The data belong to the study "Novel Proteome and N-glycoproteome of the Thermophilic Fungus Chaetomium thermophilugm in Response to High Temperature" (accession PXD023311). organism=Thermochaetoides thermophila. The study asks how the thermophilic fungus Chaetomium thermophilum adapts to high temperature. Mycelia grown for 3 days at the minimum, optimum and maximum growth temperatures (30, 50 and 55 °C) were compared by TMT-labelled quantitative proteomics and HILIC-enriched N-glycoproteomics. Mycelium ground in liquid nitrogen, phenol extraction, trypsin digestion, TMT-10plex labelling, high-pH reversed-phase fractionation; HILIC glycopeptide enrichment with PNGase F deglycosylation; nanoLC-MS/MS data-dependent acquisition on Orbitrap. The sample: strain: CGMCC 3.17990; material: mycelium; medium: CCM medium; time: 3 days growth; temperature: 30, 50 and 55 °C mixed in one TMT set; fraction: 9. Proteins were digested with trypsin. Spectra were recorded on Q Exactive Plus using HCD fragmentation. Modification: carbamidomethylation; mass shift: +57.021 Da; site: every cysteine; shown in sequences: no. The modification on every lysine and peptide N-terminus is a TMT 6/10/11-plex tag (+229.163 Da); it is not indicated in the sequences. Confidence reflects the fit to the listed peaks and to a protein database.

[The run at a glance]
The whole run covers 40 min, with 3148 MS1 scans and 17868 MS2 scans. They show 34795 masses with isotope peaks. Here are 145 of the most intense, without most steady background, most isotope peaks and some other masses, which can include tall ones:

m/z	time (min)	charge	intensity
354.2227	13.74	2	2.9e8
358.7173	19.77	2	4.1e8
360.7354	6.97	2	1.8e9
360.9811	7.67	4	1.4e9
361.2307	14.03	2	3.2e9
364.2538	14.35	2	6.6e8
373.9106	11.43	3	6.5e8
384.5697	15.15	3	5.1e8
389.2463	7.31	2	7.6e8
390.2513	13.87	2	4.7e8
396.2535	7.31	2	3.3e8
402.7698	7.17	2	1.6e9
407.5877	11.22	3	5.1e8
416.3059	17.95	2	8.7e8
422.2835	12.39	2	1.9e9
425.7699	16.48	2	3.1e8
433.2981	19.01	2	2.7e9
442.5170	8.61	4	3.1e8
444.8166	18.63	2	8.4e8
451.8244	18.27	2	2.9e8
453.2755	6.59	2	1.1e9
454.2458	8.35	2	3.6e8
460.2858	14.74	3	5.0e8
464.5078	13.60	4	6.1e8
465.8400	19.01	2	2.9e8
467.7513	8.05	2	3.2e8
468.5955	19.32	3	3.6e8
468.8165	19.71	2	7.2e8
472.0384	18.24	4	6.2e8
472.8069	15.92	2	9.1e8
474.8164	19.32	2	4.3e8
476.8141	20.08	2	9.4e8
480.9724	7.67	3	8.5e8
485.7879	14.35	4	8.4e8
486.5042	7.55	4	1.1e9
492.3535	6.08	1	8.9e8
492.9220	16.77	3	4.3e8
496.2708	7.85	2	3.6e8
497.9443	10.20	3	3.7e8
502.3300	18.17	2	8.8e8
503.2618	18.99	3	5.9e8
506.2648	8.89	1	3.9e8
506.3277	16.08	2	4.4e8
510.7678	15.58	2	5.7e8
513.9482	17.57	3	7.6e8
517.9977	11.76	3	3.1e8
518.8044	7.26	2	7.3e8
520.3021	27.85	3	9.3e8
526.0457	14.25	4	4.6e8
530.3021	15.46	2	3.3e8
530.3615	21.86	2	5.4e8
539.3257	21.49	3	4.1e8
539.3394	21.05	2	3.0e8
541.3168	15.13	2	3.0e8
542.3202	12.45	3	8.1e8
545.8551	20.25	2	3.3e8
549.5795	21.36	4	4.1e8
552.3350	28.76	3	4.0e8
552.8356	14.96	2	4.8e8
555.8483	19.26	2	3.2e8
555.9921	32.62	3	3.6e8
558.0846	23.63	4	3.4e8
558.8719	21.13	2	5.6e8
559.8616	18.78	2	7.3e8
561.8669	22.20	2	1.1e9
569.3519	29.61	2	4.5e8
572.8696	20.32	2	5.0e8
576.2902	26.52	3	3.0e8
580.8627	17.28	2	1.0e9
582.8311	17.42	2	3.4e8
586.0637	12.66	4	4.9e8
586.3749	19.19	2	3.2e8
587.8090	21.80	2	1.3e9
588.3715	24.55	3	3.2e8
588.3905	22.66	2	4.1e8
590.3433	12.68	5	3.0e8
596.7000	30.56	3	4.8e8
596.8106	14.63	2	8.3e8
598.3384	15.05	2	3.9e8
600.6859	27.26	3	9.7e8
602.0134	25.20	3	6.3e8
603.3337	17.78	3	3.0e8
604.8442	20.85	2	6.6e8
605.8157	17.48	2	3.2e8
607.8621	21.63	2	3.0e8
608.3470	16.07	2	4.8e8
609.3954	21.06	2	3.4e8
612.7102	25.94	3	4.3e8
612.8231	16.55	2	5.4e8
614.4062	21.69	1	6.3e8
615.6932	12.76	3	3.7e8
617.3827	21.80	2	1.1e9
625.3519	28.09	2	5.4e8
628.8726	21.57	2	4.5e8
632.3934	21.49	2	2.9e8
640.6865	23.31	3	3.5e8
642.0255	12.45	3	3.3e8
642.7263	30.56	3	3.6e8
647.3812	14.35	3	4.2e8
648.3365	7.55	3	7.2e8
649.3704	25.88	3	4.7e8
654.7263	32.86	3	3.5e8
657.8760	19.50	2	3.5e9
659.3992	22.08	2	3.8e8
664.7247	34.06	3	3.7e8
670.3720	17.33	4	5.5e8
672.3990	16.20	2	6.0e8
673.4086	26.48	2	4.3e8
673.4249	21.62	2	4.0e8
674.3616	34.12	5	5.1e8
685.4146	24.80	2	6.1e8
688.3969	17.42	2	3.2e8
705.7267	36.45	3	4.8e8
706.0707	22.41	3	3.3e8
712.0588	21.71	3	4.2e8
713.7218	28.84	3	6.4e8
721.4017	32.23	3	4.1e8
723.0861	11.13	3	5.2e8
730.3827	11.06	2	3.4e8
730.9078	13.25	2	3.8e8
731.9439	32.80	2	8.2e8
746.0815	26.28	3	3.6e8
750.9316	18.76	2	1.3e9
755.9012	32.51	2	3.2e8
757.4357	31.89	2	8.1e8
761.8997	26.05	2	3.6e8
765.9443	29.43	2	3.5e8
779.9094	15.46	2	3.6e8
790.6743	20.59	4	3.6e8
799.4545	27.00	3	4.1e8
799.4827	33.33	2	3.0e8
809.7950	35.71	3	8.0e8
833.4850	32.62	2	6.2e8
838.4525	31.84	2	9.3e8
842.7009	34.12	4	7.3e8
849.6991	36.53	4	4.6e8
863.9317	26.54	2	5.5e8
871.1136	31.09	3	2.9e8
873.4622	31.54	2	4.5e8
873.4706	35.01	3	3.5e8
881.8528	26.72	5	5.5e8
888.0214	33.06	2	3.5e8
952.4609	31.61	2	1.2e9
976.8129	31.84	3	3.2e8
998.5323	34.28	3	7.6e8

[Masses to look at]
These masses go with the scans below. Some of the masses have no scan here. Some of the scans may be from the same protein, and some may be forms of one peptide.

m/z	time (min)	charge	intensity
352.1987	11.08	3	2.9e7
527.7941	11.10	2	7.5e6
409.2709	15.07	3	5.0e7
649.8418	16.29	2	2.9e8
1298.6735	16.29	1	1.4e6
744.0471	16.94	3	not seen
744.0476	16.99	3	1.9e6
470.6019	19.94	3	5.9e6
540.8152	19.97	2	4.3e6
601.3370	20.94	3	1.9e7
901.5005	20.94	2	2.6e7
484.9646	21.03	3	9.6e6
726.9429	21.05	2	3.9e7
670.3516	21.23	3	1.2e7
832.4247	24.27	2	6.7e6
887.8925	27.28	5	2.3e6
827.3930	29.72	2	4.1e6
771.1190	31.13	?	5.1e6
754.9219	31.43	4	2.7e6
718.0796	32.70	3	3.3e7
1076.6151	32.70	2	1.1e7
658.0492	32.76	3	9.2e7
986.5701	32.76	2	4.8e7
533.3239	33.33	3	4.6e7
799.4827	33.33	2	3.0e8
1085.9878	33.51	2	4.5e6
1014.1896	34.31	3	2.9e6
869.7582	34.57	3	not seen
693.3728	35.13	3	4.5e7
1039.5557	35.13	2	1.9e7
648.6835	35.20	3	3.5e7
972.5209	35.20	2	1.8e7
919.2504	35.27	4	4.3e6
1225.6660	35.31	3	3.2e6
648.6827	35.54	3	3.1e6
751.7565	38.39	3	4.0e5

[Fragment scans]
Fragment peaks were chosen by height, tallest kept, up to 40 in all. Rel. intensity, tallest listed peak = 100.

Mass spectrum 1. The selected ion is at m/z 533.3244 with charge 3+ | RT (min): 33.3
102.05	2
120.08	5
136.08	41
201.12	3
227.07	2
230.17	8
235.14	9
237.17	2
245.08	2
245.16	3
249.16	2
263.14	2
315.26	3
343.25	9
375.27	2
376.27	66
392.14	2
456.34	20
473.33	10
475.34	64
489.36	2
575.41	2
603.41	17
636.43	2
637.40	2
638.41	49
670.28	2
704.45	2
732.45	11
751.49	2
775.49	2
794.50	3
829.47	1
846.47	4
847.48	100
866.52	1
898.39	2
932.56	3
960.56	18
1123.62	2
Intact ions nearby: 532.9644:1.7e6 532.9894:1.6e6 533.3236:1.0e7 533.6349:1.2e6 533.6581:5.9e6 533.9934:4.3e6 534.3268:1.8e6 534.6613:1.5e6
Proposed peptide: ILFEDIYVK
Estimated probability: 99%
From: Pyruvate dehydrogenase E1 component subunit alpha, mitochondrial (CTHT_0069820, G0SHF3, Chaetomium thermophilum)
Peak labels:
102.05  immonium E
120.08  immonium F
136.08  immonium Y
227.07  internal ED-H2O
230.17  intact tag
235.14  internal YV-CO
245.08  internal ED
263.14  internal YV
315.26  a1
343.25  b1
376.27  y1
392.14  internal FED
456.34  b2
475.34  y2
575.41  a3
603.41  b3
638.41  y3
704.45  a4
732.45  b4
751.49  y4
829.47  b5-H2O
847.48  b5
866.52  y5
932.56  a6
960.56  b6
1123.62  b7

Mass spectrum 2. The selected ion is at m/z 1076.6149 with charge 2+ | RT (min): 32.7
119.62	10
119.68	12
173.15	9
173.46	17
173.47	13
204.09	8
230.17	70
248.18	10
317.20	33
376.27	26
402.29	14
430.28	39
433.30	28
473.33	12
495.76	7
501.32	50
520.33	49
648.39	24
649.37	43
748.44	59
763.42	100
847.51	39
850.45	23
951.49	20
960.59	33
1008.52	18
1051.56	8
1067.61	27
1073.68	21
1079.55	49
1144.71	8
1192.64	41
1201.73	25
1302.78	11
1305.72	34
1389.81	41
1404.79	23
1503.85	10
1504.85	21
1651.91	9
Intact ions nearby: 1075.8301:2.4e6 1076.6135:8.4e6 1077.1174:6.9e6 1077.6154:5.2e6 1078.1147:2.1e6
Proposed peptide: SLAFDSTGALLVVESGK
Estimated probability: 99%
From: Pyrroloquinoline quinone-dependent pyranose dehydrogenase beta-propeller domain-containing protein (CTHT_0064430, G0SEP0, Chaetomium thermophilum)
Peak labels:
230.17  intact tag
317.20  b1
376.27  y1
402.29  a2
430.28  b2
433.30  y2
473.33  a3
501.32  b3
520.33  y3
648.39  b4
649.37  y4
748.44  y5
763.42  b5
847.51  y6
850.45  b6
951.49  b7
960.59  y7
1008.52  b8
1051.56  a9
1067.61  parent-H2O++
1073.68  y8
1079.55  b9
1144.71  y9
1192.64  b10
1201.73  y10
1302.78  y11
1305.72  b11
1389.81  y12
1404.79  b12
1503.85  b13
1504.85  y13
1651.91  y14

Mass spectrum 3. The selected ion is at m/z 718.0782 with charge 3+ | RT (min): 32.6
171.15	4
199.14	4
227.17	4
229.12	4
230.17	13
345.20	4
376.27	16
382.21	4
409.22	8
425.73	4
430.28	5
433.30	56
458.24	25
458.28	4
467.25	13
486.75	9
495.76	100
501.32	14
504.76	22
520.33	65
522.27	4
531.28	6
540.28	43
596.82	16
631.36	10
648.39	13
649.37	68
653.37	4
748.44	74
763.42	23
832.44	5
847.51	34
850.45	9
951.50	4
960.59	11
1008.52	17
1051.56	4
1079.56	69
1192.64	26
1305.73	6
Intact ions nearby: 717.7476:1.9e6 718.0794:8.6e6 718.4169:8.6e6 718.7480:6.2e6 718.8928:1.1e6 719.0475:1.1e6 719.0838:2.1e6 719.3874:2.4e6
Same neutral mass as scan 2, at another charge and at about the same time. The peaks in common include scan 2's b11, y1, y2, y3, y4, y5, y6 and y7.
Proposed peptide: SLAFDSTGALLVVESGK
Estimated probability: 99%
From: Pyrroloquinoline quinone-dependent pyranose dehydrogenase beta-propeller domain-containing protein (CTHT_0064430, G0SEP0, Chaetomium thermophilum)
Peak labels:
171.15  internal VV-CO
199.14  internal VV
227.17  internal LL
229.12  internal VE
230.17  intact tag
376.27  y1
430.28  b2
433.30  y2
501.32  b3
520.33  y3
631.36  y4-H2O
648.39  b4
649.37  y4
748.44  y5
763.42  b5
832.44  b6-H2O
847.51  y6
850.45  b6
951.50  b7
960.59  y7
1008.52  b8
1051.56  a9
1079.56  b9
1192.64  b10
1305.73  b11

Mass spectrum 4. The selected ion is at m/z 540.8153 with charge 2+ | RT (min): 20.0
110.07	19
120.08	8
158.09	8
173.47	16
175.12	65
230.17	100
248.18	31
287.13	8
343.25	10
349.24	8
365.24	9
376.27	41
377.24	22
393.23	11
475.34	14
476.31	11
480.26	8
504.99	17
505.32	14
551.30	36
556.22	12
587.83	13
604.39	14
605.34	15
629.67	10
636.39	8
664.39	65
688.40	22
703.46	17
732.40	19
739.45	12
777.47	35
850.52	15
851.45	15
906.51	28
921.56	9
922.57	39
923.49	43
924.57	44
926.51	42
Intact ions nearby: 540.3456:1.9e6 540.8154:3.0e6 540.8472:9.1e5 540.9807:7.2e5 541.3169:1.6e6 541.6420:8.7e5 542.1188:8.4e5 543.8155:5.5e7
Proposed peptide: YSALLER
Estimated probability: 98%
From: Ubiquitin carboxyl-terminal hydrolase-like protein (CTHT_0044290, G0S925, Chaetomium thermophilum)
Peak labels:
158.09  y1-NH3
175.12  y1
230.17  intact tag
287.13  y2-NH3
365.24  a1
393.23  b1
480.26  b2
551.30  b3
636.39  a4
664.39  b4
688.40  y6
777.47  b5
906.51  b6

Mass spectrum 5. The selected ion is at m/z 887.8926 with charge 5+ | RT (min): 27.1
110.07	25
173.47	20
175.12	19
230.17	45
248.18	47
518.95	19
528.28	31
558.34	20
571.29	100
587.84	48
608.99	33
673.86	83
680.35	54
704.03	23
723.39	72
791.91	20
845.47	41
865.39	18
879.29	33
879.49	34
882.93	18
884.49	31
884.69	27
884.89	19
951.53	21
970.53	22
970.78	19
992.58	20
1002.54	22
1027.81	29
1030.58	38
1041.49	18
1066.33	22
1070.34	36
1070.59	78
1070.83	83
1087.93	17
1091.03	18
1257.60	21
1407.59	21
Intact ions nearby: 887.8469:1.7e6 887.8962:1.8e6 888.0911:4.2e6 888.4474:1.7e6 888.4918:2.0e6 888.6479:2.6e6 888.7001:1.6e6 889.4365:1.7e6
Proposed peptide: no reliable match

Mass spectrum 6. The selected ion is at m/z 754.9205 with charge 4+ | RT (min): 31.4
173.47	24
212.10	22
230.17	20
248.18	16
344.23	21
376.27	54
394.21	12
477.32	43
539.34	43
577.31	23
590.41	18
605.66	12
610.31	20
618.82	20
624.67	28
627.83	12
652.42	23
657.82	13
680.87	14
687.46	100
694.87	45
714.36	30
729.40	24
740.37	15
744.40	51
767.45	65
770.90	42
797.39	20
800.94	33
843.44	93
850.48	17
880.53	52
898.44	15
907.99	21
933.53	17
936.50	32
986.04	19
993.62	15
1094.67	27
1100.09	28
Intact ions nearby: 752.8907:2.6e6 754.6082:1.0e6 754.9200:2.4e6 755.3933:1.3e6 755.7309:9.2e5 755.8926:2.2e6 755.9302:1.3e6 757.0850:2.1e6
Proposed peptide: EFGPQGVHVAHVIVDGVIDMPLTK
Estimated probability: 99%
From: Oxidoreductase-like protein (CTHT_0005650, G0RY71, Chaetomium thermophilum)
Peak labels:
230.17  intact tag
344.23  y4++
376.27  y1
477.32  y2
590.41  y3
605.66  b15+++
624.67  b16+++
687.46  y4
694.87  b11++
744.40  b12++
800.94  b13++
850.48  b14++
907.99  b15++
933.53  y6
936.50  b16++
986.04  b17++
1100.09  b19++

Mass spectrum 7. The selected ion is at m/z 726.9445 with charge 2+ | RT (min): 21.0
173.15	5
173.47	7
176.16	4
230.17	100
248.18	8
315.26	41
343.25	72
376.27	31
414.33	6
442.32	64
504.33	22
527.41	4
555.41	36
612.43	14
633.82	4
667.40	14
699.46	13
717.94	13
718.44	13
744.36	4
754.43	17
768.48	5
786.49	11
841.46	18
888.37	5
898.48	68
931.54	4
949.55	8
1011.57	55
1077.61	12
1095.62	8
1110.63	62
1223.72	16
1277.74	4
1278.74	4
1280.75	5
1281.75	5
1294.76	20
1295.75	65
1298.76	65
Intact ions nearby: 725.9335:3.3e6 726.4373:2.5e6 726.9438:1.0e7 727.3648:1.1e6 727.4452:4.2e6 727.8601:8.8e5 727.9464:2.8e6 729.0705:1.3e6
Proposed peptide: IVLGSSYQK
Estimated probability: 99%
From: Tyrosine--tRNA ligase (CTHT_0045260, G0S9B8, Chaetomium thermophilum)
Peak labels:
230.17  intact tag
315.26  a1
343.25  b1
376.27  y1
414.33  a2
442.32  b2
504.33  y2
527.41  a3
555.41  b3
612.43  b4
667.40  y3
699.46  b5
717.94  parent-H2O++
718.44  parent-NH3++
754.43  y4
768.48  b6-H2O
786.49  b6
841.46  y5
898.48  y6
931.54  b7-H2O
949.55  b7
1011.57  y7
1077.61  b8
1110.63  y8

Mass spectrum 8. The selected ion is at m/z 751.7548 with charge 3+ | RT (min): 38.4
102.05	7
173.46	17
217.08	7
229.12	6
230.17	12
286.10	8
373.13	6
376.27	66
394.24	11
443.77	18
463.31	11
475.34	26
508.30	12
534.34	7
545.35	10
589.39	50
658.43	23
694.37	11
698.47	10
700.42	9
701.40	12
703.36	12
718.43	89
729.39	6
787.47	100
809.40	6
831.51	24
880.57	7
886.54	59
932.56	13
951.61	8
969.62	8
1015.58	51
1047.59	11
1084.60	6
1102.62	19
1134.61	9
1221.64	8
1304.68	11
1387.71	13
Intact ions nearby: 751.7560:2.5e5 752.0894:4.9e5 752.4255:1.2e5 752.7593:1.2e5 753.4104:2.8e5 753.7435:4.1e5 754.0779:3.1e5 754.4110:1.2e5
Proposed peptide: LLELLSALGTGFDCASK
Estimated probability: 90%
From: Ornithine decarboxylase (CTHT_0066290, G0SGG9, Chaetomium thermophilum)
Peak labels:
102.05  immonium E
230.17  intact tag
376.27  y1
463.31  y2
534.34  y3
694.37  y4
698.47  b4
809.40  y5
880.57  b6-H2O
951.61  b7-H2O
969.62  b7

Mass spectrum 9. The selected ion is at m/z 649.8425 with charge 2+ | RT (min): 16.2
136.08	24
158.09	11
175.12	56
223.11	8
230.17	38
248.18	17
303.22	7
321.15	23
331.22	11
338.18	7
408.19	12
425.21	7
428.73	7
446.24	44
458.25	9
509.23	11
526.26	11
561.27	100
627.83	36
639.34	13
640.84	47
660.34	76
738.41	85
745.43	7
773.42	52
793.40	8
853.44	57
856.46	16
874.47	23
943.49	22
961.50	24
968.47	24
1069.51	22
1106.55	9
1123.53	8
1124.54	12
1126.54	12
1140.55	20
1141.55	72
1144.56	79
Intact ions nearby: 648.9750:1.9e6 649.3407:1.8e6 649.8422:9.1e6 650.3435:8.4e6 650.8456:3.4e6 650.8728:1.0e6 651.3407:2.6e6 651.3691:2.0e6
Proposed peptide: TDDVITSYR
Estimated probability: 99%
From: Pyruvate dehydrogenase E1 component subunit alpha, mitochondrial (CTHT_0069820, G0SHF3, Chaetomium thermophilum)
Peak labels:
136.08  immonium Y
158.09  y1-NH3
175.12  y1
230.17  intact tag
303.22  a1
321.15  y2-NH3
331.22  b1
338.18  y2
408.19  y3-NH3
425.21  y3
446.24  b2
509.23  y4-NH3
526.26  y4
561.27  b3
639.34  y5
640.84  parent-H2O++
660.34  b4
738.41  y6
745.43  a5
773.42  b5
853.44  y7
856.46  b6-H2O
874.47  b6
943.49  b7-H2O
961.50  b7
968.47  y8
1106.55  b8-H2O

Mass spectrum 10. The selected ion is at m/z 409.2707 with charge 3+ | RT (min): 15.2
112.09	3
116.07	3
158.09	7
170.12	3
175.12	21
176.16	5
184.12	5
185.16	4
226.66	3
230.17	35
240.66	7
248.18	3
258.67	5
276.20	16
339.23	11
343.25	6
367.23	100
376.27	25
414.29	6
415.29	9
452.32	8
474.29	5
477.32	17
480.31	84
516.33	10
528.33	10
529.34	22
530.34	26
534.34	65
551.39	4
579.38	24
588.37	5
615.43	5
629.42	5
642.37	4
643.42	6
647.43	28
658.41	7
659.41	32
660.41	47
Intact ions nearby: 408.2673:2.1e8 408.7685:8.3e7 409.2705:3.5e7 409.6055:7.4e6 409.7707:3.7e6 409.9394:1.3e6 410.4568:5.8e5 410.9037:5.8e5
Proposed peptide: HLVLGTK
Estimated probability: 99%
From: Uncharacterized protein (CTHT_0028730, G0S7T3, Chaetomium thermophilum)
Peak labels:
184.12  b1++
230.17  intact tag
240.66  b2++
258.67  y3-H2O++
339.23  a1
367.23  b1
376.27  y1
452.32  a2
477.32  y2
480.31  b2
516.33  y3-H2O
534.34  y3
551.39  a3
579.38  b3
629.42  y4-H2O
647.43  y4

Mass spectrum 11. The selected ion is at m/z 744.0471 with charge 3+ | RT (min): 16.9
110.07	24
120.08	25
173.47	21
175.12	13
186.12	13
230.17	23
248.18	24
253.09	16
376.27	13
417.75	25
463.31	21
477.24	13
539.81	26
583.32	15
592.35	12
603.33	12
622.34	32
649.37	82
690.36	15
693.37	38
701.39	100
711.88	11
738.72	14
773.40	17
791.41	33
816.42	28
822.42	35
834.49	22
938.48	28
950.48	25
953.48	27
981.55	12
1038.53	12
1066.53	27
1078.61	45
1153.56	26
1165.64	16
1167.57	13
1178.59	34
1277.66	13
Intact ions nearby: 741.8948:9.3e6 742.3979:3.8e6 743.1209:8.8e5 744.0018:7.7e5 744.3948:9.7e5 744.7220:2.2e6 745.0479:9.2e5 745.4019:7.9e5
Proposed peptide: GTAYAEQLDVHDPTQTVR
Estimated probability: 99%
From: ABC transporter domain-containing protein (CTHT_0044430, G0S939, Chaetomium thermophilum)
Peak labels:
110.07  immonium H
175.12  y1
230.17  intact tag
477.24  y8++
622.34  b4
693.37  b5
701.39  y6
816.42  y7
822.42  b6
950.48  b7
953.48  y8
1167.57  y10
1178.59  b9
1277.66  b10

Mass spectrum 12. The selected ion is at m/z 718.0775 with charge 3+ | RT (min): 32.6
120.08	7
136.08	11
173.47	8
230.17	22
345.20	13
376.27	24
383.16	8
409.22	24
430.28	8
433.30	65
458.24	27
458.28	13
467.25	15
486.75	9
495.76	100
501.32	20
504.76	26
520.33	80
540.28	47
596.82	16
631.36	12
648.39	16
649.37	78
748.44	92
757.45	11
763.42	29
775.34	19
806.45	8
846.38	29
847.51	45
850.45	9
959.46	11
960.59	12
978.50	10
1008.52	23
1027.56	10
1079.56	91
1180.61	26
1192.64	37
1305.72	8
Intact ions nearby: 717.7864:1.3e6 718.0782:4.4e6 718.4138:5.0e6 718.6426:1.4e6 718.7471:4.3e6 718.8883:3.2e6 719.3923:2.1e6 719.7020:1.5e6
The same precursor as scan 3 and at about the same time. Recurring here: scan 3's b11, y1, y2, y3, y4, y5, y6 and y7.
Proposed peptide: SLAFDSTGALLVVESGK
Estimated probability: 99%
From: Pyrroloquinoline quinone-dependent pyranose dehydrogenase beta-propeller domain-containing protein (CTHT_0064430, G0SEP0, Chaetomium thermophilum)
Peak labels:
120.08  immonium F
230.17  intact tag
376.27  y1
430.28  b2
433.30  y2
501.32  b3
520.33  y3
631.36  y4-H2O
648.39  b4
649.37  y4
748.44  y5
763.42  b5
847.51  y6
850.45  b6
960.59  y7
1008.52  b8
1079.56  b9
1192.64  b10
1305.72  b11

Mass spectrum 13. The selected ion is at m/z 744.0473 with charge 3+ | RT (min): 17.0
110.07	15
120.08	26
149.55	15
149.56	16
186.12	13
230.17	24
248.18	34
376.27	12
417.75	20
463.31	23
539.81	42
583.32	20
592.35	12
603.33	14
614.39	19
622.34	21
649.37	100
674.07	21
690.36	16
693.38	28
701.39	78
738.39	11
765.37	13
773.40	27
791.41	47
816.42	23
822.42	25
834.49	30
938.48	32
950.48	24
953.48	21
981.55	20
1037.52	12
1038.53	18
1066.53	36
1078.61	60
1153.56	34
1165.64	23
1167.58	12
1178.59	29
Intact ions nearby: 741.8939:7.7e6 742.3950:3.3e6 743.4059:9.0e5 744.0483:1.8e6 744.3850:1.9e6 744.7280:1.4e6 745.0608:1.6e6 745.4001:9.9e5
The same precursor as scan 11 and at about the same time. Recurring here: scan 11's b5, b6, b7, b9, y6, y7, y8 and y10.
Proposed peptide: GTAYAEQLDVHDPTQTVR
Estimated probability: 99%
From: ABC transporter domain-containing protein (CTHT_0044430, G0S939, Chaetomium thermophilum)
Peak labels:
110.07  immonium H
230.17  intact tag
622.34  b4
693.38  b5
701.39  y6
765.37  b12++
816.42  y7
822.42  b6
950.48  b7
953.48  y8
1167.58  y10
1178.59  b9

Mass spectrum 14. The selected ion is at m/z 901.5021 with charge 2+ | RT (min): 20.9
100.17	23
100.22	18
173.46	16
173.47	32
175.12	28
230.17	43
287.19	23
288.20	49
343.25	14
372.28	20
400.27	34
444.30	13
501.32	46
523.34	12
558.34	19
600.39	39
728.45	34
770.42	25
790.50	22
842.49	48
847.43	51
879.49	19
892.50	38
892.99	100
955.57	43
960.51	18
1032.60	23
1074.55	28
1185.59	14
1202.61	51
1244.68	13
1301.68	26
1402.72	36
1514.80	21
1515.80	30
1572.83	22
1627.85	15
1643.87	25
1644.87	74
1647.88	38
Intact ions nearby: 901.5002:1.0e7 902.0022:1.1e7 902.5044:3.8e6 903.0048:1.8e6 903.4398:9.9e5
Proposed peptide: GLTVQNIGSQSAELR
Estimated probability: 99%
From: Uncharacterized protein (CTHT_0028730, G0S7T3, Chaetomium thermophilum)
Peak labels:
175.12  y1
230.17  intact tag
287.19  b1
288.20  y2
372.28  a2
400.27  b2
501.32  b3
600.39  b4
728.45  b5
842.49  b6
847.43  y8
892.50  parent-H2O++
892.99  parent-NH3++
955.57  b7
960.51  y9
1074.55  y10
1185.59  y11-NH3
1202.61  y11
1301.68  y12
1402.72  y13
1514.80  b13
1515.80  y14

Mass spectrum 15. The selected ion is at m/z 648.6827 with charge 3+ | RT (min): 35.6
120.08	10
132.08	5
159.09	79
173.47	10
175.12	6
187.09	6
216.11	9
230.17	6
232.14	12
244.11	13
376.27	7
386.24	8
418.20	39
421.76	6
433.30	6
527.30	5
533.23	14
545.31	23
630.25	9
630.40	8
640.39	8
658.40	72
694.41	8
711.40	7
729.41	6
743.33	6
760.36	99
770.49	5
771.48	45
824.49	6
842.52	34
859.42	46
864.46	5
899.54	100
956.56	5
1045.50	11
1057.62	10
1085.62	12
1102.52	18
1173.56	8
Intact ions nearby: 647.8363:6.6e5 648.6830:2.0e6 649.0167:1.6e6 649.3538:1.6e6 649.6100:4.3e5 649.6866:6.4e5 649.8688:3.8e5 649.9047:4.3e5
Proposed peptide: DLSLLAGWVLNN[+0.9840]GEGR
Estimated probability: 99%
From: Amidohydrolase-related domain-containing protein (CTHT_0019320, G0S318, Chaetomium thermophilum)
Peak labels:
159.09  immonium W
175.12  y1
216.11  internal GW-CO
230.17  intact tag
232.14  y2
244.11  internal GW
418.20  y4
527.30  b3-H2O
533.23  y5
545.31  b3
630.25  y6-NH3
630.40  a4
640.39  b4-H2O
658.40  b4
743.33  y7-NH3
760.36  y7
771.48  b5
842.52  b6
859.42  y8
899.54  b7
1045.50  y9
1057.62  a8
1085.62  b8
1102.52  y10
1173.56  y11

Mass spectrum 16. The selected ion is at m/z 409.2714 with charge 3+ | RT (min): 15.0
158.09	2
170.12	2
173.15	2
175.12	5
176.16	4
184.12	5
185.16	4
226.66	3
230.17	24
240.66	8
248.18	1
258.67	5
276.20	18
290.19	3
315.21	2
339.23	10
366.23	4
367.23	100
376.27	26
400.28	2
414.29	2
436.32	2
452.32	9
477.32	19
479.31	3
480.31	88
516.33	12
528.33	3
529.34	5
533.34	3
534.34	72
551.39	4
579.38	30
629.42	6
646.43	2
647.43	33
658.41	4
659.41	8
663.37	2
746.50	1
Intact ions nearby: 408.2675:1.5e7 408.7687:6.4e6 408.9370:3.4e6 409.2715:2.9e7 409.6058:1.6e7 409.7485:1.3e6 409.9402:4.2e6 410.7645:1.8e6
The same precursor as scan 10 and at about the same time. The peaks in common include that scan's b1++, b2, b2++, b3, y1, y2, y3 and y4.
Proposed peptide: HLVLGTK
Estimated probability: 99%
From: Uncharacterized protein (CTHT_0028730, G0S7T3, Chaetomium thermophilum)
Peak labels:
184.12  b1++
230.17  intact tag
240.66  b2++
258.67  y3-H2O++
290.19  b3++
315.21  y4-H2O++
339.23  a1
367.23  b1
376.27  y1
452.32  a2
477.32  y2
480.31  b2
516.33  y3-H2O
534.34  y3
551.39  a3
579.38  b3
629.42  y4-H2O
647.43  y4
746.50  y5

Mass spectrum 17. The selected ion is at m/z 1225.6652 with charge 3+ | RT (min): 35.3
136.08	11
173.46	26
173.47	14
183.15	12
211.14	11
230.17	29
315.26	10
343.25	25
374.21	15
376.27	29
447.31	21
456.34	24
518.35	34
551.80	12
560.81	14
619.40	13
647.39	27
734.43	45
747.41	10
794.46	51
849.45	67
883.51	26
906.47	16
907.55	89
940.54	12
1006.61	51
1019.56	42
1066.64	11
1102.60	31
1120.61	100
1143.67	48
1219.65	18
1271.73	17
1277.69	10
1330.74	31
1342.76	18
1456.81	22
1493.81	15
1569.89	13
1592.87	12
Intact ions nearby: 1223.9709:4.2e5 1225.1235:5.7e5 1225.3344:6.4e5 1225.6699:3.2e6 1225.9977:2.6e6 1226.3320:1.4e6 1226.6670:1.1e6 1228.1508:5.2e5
Proposed peptide: ILYDN[+0.9840]GLTPIYVSDNPVLNAQHVLFEAAK as its M+1 isotope
Estimated probability: 90%
From: Amidohydrolase-related domain-containing protein (CTHT_0019320, G0S318, Chaetomium thermophilum)
Peak labels:
136.08  immonium Y
183.15  internal PI-CO
211.14  internal PI
230.17  intact tag
315.26  a1
343.25  b1
374.21  internal PIY
376.27  y1
447.31  y2
456.34  b2
518.35  y3
619.40  b3
647.39  y4
734.43  b4
794.46  y5
849.45  b5
883.51  y14++
906.47  b6
907.55  y6
940.54  y15++
1006.61  y7
1019.56  b7
1102.60  b8-H2O
1120.61  b8
1143.67  y8
1219.65  parent-NH3+++
1271.73  y9
1277.69  y21++
1330.74  b10
1342.76  y10
1456.81  y11
1493.81  b11
1569.89  y12
1592.87  b12

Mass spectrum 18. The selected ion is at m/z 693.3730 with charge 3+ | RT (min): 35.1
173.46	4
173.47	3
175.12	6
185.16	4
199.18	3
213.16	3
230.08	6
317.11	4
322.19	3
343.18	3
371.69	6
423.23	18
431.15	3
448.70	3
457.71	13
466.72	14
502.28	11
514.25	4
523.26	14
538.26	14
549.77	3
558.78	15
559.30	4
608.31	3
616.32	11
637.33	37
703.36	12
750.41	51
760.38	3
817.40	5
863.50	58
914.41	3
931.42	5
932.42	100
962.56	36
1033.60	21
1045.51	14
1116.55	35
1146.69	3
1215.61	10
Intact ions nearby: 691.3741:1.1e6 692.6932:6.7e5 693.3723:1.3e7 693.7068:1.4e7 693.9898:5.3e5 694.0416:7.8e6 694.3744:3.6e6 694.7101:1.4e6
Proposed peptide: SGQGGSGGDLAVLLVDTFR
Estimated probability: 99%
From: Uncharacterized protein (CTHT_0028730, G0S7T3, Chaetomium thermophilum)
Peak labels:
175.12  y1
185.16  internal VL-CO
213.16  internal VL
230.08  internal GGD
317.11  internal SGGD
322.19  y2
423.23  y3
502.28  b3
538.26  y4
559.30  b4
616.32  b5
637.33  y5
703.36  b6
750.41  y6
760.38  b7
817.40  b8
863.50  y7
914.41  b9-H2O
932.42  b9
962.56  y8
1033.60  y9
1045.51  b10
1116.55  b11
1146.69  y10
1215.61  b12

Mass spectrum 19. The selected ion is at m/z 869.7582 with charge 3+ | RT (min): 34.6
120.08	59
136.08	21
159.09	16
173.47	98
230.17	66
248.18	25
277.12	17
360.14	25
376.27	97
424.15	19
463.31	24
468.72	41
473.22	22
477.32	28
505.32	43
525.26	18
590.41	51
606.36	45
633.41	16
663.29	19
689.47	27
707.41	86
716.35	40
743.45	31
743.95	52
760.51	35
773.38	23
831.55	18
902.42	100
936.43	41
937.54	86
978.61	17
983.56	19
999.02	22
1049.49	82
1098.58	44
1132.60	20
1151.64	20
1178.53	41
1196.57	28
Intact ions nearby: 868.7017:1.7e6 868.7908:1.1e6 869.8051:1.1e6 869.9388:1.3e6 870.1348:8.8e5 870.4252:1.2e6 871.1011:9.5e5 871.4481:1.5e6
Proposed peptide: NEGWGEFEM[+15.9949]AIDLYTTEK
Estimated probability: 99%
From: YEATS domain-containing protein (CTHT_0026540, G0S6K5, Chaetomium thermophilum)
Peak labels:
120.08  immonium F
136.08  immonium Y
159.09  immonium W
230.17  intact tag
277.12  internal EF
376.27  y1
424.15  internal FEM[+15.9949]
505.32  y2
606.36  y3
707.41  y4
716.35  b4
773.38  b5
902.42  b6
983.56  y6
1049.49  b7
1098.58  y7
1178.53  b8

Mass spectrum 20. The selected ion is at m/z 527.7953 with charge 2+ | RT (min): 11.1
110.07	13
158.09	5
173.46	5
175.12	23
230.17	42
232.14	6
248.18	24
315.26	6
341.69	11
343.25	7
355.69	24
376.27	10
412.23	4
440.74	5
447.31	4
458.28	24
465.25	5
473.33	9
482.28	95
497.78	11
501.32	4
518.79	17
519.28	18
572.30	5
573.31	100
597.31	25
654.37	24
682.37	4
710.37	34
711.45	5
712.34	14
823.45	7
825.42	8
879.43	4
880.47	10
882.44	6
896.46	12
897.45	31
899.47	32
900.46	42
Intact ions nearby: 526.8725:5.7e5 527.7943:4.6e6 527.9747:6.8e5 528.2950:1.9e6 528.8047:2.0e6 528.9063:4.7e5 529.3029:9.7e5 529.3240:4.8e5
Proposed peptide: IDDHIGR
Estimated probability: 99%
From: t-SNARE coiled-coil homology domain-containing protein (CTHT_0060980, G0SF67, Chaetomium thermophilum)
Peak labels:
110.07  immonium H
158.09  y1-NH3
175.12  y1
230.17  intact tag
232.14  y2
315.26  a1
343.25  b1
355.69  b4++
412.23  b5++
440.74  b6++
458.28  b2
465.25  y4-NH3
482.28  y4
518.79  parent-H2O++
519.28  parent-NH3++
573.31  b3
597.31  y5
682.37  a4
710.37  b4
712.34  y6
823.45  b5
880.47  b6

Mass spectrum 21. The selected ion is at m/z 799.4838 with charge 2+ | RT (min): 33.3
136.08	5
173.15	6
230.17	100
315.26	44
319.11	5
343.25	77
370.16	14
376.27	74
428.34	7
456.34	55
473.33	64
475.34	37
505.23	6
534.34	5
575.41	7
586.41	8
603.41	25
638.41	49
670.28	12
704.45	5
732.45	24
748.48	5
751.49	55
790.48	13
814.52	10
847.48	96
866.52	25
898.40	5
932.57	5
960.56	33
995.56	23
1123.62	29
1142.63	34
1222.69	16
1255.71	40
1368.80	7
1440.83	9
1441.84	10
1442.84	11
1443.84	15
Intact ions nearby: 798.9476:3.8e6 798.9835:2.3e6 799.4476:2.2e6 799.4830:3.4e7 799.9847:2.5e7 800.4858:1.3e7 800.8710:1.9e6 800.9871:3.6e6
Same neutral mass as scan 1, in a different charge state and at about the same time. The peaks in common include that scan's b5, b6, b7, y1, y2, y3, y4 and y5.
Proposed peptide: ILFEDIYVK
Estimated probability: 99%
From: Pyruvate dehydrogenase E1 component subunit alpha, mitochondrial (CTHT_0069820, G0SHF3, Chaetomium thermophilum)
Peak labels:
136.08  immonium Y
230.17  intact tag
315.26  a1
343.25  b1
376.27  y1
428.34  a2
456.34  b2
475.34  y2
505.23  internal LFED
575.41  a3
603.41  b3
638.41  y3
704.45  a4
732.45  b4
751.49  y4
790.48  parent-H2O++
847.48  b5
866.52  y5
932.57  a6
960.56  b6
995.56  y6
1123.62  b7
1142.63  y7
1222.69  b8
1255.71  y8

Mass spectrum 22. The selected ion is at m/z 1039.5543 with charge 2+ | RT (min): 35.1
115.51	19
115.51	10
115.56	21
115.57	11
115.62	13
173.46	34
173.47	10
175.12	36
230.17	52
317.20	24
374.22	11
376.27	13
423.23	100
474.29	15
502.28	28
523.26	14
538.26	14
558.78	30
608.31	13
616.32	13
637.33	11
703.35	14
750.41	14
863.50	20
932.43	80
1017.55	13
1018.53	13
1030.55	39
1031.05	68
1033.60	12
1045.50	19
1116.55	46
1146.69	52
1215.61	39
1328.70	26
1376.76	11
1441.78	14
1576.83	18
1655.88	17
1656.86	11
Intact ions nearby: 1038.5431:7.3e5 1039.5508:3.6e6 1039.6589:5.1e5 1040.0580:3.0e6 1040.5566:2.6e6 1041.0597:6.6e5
Same neutral mass as scan 18, at another charge and at about the same time. The peaks in common include scan 18's y1, y3, y4, y5, y6, y7, y9 and y10.
Proposed peptide: SGQGGSGGDLAVLLVDTFR
Estimated probability: 99%
From: Uncharacterized protein (CTHT_0028730, G0S7T3, Chaetomium thermophilum)
Peak labels:
175.12  y1
230.17  intact tag
317.20  b1
374.22  b2
423.23  y3
474.29  a3
502.28  b3
538.26  y4
616.32  b5
637.33  y5
703.35  b6
750.41  y6
863.50  y7
932.43  b9
1030.55  parent-H2O++
1031.05  parent-NH3++
1033.60  y9
1045.50  b10
1116.55  b11
1146.69  y10
1215.61  b12
1328.70  b13
1441.78  b14
1576.83  y16
1655.88  b16

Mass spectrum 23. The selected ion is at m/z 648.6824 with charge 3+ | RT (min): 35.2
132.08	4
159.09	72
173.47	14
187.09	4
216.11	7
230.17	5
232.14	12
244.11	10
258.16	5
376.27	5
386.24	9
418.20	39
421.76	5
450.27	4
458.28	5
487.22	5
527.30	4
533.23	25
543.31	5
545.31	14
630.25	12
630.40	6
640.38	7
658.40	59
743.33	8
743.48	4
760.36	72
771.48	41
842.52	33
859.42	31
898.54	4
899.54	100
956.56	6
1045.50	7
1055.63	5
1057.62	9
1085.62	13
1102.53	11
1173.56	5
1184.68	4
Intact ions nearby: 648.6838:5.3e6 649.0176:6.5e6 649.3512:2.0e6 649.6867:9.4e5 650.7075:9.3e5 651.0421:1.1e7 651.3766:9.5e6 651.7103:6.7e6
Same precursor as scan 15 and at about the same time. Shared peaks include that scan's y2, y4, y5, y7, y8, y9, y10 and y11.
Proposed peptide: DLSLLAGWVLNN[+0.9840]GEGR
Estimated probability: 99%
From: Amidohydrolase-related domain-containing protein (CTHT_0019320, G0S318, Chaetomium thermophilum)
Peak labels:
159.09  immonium W
216.11  internal GW-CO
230.17  intact tag
232.14  y2
244.11  internal GW
418.20  y4
458.28  b2
527.30  b3-H2O
533.23  y5
545.31  b3
630.25  y6-NH3
630.40  a4
640.38  b4-H2O
658.40  b4
743.33  y7-NH3
743.48  a5
760.36  y7
771.48  b5
842.52  b6
859.42  y8
899.54  b7
1045.50  y9
1057.62  a8
1085.62  b8
1102.53  y10
1173.56  y11
1184.68  b9

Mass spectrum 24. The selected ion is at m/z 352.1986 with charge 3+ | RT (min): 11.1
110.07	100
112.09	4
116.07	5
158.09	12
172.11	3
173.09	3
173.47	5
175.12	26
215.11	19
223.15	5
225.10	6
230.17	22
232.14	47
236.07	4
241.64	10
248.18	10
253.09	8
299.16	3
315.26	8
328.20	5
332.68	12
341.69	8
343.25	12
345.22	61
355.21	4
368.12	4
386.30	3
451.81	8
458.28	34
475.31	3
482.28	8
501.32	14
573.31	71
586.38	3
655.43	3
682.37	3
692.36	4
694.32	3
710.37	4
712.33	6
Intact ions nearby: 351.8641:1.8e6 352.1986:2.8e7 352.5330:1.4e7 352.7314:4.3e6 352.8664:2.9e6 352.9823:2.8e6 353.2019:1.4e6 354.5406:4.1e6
The same neutral mass as scan 20, in a different charge state and at about the same time. Recurring here: that scan's b1, b2, b3, b4, y1, y2, y4 and y6.
Proposed peptide: IDDHIGR
Estimated probability: 99%
From: t-SNARE coiled-coil homology domain-containing protein (CTHT_0060980, G0SF67, Chaetomium thermophilum)
Peak labels:
110.07  immonium H
112.09  immonium R-NH3
158.09  y1-NH3
175.12  y1
215.11  y2-NH3
225.10  internal DH-CO
230.17  intact tag
232.14  y2
241.64  y4++
253.09  internal DH
299.16  y5++
315.26  a1
328.20  y3-NH3
343.25  b1
345.22  y3
368.12  internal DDH
458.28  b2
482.28  y4
573.31  b3
682.37  a4
692.36  b4-H2O
694.32  y6-H2O
710.37  b4
712.33  y6

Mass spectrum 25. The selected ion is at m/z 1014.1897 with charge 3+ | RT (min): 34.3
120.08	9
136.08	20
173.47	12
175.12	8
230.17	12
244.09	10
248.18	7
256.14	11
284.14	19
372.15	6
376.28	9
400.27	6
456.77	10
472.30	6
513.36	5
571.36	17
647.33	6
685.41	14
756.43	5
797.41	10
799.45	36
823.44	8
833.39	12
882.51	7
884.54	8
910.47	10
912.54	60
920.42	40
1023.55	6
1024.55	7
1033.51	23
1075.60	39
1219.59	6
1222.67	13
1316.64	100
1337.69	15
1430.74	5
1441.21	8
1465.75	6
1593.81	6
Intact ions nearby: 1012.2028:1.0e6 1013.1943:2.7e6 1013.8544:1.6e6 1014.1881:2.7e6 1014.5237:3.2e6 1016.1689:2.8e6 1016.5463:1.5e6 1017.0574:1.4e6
Proposed peptide: AVLGDNIYFDQQIP[+15.9949]WISGEMNQVR as its M+2 isotope
Estimated probability: 60%
Other candidates: AVLGDNIYFDQQIPW[+15.9949]ISGEMNQVR as its M+2 isotope, probability 30%
Same sequence; the site is what is uncertain.
From: Uncharacterized protein (CTHT_0002540, G0RZD1, Chaetomium thermophilum)
Peak labels under the best match:
120.08  immonium F
136.08  immonium Y
175.12  y1
230.17  intact tag
244.09  internal DQ
372.15  internal DQQ
400.27  b2
513.36  b3
647.33  y5
685.41  b5
799.45  b6
833.39  y7
884.54  a7
912.54  b7
920.42  y8
1033.51  y9
1075.60  b8
1219.59  y10
1222.67  b9
1337.69  b10
1465.75  b11
1593.81  b12

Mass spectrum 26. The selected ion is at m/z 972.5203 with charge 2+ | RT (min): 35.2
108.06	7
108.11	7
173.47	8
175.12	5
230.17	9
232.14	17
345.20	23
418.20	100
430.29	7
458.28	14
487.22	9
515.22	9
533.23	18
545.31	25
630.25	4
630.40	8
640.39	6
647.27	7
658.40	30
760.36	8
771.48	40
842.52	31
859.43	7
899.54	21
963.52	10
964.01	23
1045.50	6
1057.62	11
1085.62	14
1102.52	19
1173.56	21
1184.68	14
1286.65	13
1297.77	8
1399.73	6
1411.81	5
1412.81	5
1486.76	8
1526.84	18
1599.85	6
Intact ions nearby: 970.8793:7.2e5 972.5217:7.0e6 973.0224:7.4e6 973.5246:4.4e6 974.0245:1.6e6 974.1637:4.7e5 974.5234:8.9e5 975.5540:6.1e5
The same neutral mass as scan 15, at another charge and at about the same time. Recurring here: scan 15's y2, y4, y5, y7, y8, y9, y10 and y11.
Proposed peptide: DLSLLAGWVLNN[+0.9840]GEGR
Estimated probability: 99%
From: Amidohydrolase-related domain-containing protein (CTHT_0019320, G0S318, Chaetomium thermophilum)
Peak labels:
175.12  y1
230.17  intact tag
232.14  y2
345.20  b1
418.20  y4
430.29  a2
458.28  b2
515.22  y5-H2O
533.23  y5
545.31  b3
630.25  y6-NH3
630.40  a4
640.39  b4-H2O
647.27  y6
658.40  b4
760.36  y7
771.48  b5
842.52  b6
859.43  y8
899.54  b7
963.52  parent-H2O++
964.01  parent-NH3++
1045.50  y9
1057.62  a8
1085.62  b8
1102.52  y10
1173.56  y11
1184.68  b9
1286.65  y12
1297.77  b10
1399.73  y13
1411.81  b11
1412.81  b11 isotope
1486.76  y14
1526.84  b12
1599.85  y15

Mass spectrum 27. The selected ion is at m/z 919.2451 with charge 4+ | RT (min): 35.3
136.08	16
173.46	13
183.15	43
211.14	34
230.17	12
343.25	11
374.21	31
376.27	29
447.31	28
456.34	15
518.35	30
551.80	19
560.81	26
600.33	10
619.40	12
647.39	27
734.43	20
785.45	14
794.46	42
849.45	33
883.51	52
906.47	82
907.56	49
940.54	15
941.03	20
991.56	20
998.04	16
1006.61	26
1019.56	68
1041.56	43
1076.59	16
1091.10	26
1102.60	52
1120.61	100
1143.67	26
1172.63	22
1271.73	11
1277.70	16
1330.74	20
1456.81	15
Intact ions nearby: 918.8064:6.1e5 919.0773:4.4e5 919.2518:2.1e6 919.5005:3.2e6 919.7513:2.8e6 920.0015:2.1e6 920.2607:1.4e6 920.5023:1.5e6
Proposed peptide: ILYDN[+0.9840]GLTPIYVSDNPVLNAQHVLFEAAK
Estimated probability: 90%
From: Amidohydrolase-related domain-containing protein (CTHT_0019320, G0S318, Chaetomium thermophilum)
Peak labels:
136.08  immonium Y
183.15  internal PI-CO
211.14  internal PI
230.17  intact tag
343.25  b1
374.21  internal PIY
376.27  y1
447.31  y2
456.34  b2
518.35  y3
619.40  b3
647.39  y4
734.43  b4
785.45  y12++
794.46  y5
849.45  b5
883.51  y14++
906.47  b6
940.54  y15++
941.03  y15++ isotope
991.56  a7
998.04  y16++
1006.61  y7
1019.56  b7
1041.56  y17++
1091.10  y18++
1102.60  b8-H2O
1120.61  b8
1143.67  y8
1172.63  y19++
1271.73  y9
1277.70  y21++
1330.74  b10
1456.81  y11

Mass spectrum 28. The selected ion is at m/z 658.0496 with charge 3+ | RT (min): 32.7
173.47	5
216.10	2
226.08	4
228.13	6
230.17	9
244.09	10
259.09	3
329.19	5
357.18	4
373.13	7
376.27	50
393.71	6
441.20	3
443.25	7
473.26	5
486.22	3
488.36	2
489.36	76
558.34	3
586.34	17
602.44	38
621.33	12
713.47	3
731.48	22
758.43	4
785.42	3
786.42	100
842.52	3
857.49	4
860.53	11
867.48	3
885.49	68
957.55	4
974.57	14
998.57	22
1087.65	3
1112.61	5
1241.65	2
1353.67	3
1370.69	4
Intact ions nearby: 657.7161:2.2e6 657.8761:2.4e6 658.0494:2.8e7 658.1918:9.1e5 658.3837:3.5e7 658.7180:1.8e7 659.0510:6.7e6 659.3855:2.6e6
Proposed peptide: ENLAEVLNEEIIK
Estimated probability: 99%
From: Tyrosine--tRNA ligase (CTHT_0045260, G0S9B8, Chaetomium thermophilum)
Peak labels:
216.10  internal NE-CO
226.08  internal NE-H2O
228.13  internal NL
230.17  intact tag
244.09  internal NE
259.09  internal EE
357.18  internal LNE
373.13  internal NEE
376.27  y1
473.26  b2
486.22  internal LNEE
489.36  y2
558.34  a3
586.34  b3
602.44  y3
713.47  y4-H2O
731.48  y4
758.43  a5
786.42  b5
842.52  y5-H2O
857.49  a6
860.53  y5
867.48  b6-H2O
885.49  b6
957.55  y6-NH3
974.57  y6
998.57  b7
1087.65  y7
1112.61  b8
1241.65  b9
1353.67  b10-NH3
1370.69  b10

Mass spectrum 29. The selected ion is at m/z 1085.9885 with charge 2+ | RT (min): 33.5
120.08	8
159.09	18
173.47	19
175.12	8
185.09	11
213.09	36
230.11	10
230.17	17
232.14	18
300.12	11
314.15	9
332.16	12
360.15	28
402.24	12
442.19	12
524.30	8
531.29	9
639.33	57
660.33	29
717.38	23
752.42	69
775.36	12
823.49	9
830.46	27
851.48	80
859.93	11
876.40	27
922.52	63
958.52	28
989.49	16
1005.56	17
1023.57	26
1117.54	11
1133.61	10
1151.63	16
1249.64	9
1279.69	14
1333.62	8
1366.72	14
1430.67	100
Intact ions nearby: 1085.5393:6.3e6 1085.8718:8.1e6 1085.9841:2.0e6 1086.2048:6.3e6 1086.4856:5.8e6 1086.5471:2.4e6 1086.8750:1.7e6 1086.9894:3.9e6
Proposed peptide: not identified
Part of the spectrum fits: FFDLVATQQSPDFVPSEQLTDEEAVGR [z=3] - y1 175.12, y2 232.14, y4 402.24, b2 524.30, y5 531.29, b3 639.33, y6 660.33, b4 752.42, y7 775.36, b5 851.48, y8 876.40, b6 922.52, y9 989.49, b7 1023.57, b8 1151.63, b9 1279.69, y12 1333.62, b10 1366.72, y13 1430.67

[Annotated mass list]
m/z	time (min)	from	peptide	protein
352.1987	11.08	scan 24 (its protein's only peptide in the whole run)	IDDHIGR	t-SNARE coiled-coil homology domain-containing protein (G0SF67) (rests on one peptide)
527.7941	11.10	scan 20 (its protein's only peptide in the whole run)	IDDHIGR	t-SNARE coiled-coil homology domain-containing protein (G0SF67) (rests on one peptide)
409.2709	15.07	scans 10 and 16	HLVLGTK	Uncharacterized protein (G0S7T3)
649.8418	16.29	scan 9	TDDVITSYR	CTHT_0069820
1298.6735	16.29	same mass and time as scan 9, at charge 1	TDDVITSYR	CTHT_0069820
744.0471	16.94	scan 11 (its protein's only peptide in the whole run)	GTAYAEQLDVHDPTQTVR	ABC transporter domain-containing protein (G0S939) (rests on one peptide)
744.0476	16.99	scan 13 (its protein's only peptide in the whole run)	GTAYAEQLDVHDPTQTVR	ABC transporter domain-containing protein (G0S939) (rests on one peptide)
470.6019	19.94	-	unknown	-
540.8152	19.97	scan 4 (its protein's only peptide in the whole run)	YSALLER	Ubiquitin carboxyl-terminal hydrolase-like protein (G0S925) (rests on one peptide)
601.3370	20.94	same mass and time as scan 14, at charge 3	GLTVQNIGSQSAELR	Uncharacterized protein (G0S7T3)
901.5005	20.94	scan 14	GLTVQNIGSQSAELR	Uncharacterized protein (G0S7T3)
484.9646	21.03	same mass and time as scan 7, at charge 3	IVLGSSYQK	Tyrosine--tRNA ligase (G0S9B8)
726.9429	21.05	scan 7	IVLGSSYQK	Tyrosine--tRNA ligase (G0S9B8)
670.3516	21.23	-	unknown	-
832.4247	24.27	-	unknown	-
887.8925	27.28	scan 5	unknown	-
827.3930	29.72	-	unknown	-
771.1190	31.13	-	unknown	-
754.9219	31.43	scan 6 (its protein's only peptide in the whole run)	EFGPQGVHVAHVIVDGVIDMPLTK	Oxidoreductase-like protein (G0RY71) (rests on one peptide)
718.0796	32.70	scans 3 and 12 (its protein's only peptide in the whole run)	SLAFDSTGALLVVESGK	Pyrroloquinoline quinone-dependent pyranose dehydrogenase beta-propeller domain-containing protein (G0SEP0) (rests on one peptide)
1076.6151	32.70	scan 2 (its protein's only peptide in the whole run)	SLAFDSTGALLVVESGK	Pyrroloquinoline quinone-dependent pyranose dehydrogenase beta-propeller domain-containing protein (G0SEP0) (rests on one peptide)
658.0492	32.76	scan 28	ENLAEVLNEEIIK	Tyrosine--tRNA ligase (G0S9B8)
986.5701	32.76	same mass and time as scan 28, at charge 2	ENLAEVLNEEIIK	Tyrosine--tRNA ligase (G0S9B8)
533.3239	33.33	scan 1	ILFEDIYVK	CTHT_0069820
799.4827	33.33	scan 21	ILFEDIYVK	CTHT_0069820
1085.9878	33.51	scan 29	unknown	-
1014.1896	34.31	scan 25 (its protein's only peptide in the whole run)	AVLGDNIYFDQQIP[+15.9949]WISGEMNQVR as its M+2 isotope (site uncertain)	Uncharacterized protein (G0RZD1) (rests on one peptide)
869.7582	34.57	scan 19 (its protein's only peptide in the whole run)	NEGWGEFEM[+15.9949]AIDLYTTEK	YEATS domain-containing protein (G0S6K5) (rests on one peptide)
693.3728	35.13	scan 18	SGQGGSGGDLAVLLVDTFR	Uncharacterized protein (G0S7T3)
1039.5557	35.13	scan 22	SGQGGSGGDLAVLLVDTFR	Uncharacterized protein (G0S7T3)
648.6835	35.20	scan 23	DLSLLAGWVLNN[+0.9840]GEGR	Amidohydrolase-related domain-containing protein (G0S318)
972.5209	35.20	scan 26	DLSLLAGWVLNN[+0.9840]GEGR	Amidohydrolase-related domain-containing protein (G0S318)
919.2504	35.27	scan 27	ILYDN[+0.9840]GLTPIYVSDNPVLNAQHVLFEAAK	Amidohydrolase-related domain-containing protein (G0S318)
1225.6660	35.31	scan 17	ILYDN[+0.9840]GLTPIYVSDNPVLNAQHVLFEAAK as its M+1 isotope	Amidohydrolase-related domain-containing protein (G0S318)
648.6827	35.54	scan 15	DLSLLAGWVLNN[+0.9840]GEGR	Amidohydrolase-related domain-containing protein (G0S318)
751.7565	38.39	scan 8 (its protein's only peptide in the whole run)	LLELLSALGTGFDCASK	Ornithine decarboxylase (G0SGG9) (rests on one peptide)

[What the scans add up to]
- Scans 1, 9 and 21: 2 peptides of Pyruvate dehydrogenase E1 component subunit alpha, mitochondrial (CTHT_0069820, G0SHF3, Chaetomium thermophilum). These scans cover residues 130-138 and 384-392 of its 411 residues.
- Scans 7 and 28: 2 peptides of Tyrosine--tRNA ligase (CTHT_0045260, G0S9B8, Chaetomium thermophilum). These scans cover residues 15-27 and 117-125 of its 399 residues.
- Scans 10, 14, 16, 18 and 22: 3 peptides of Uncharacterized protein (CTHT_0028730, G0S7T3, Chaetomium thermophilum). These scans cover residues 61-79, 151-157 and 216-230 of its 329 residues.
- Scans 15, 17, 23, 26 and 27: 2 peptides of Amidohydrolase-related domain-containing protein (CTHT_0019320, G0S318, Chaetomium thermophilum). These scans cover residues 465-493 and 910-925 of its 984 residues.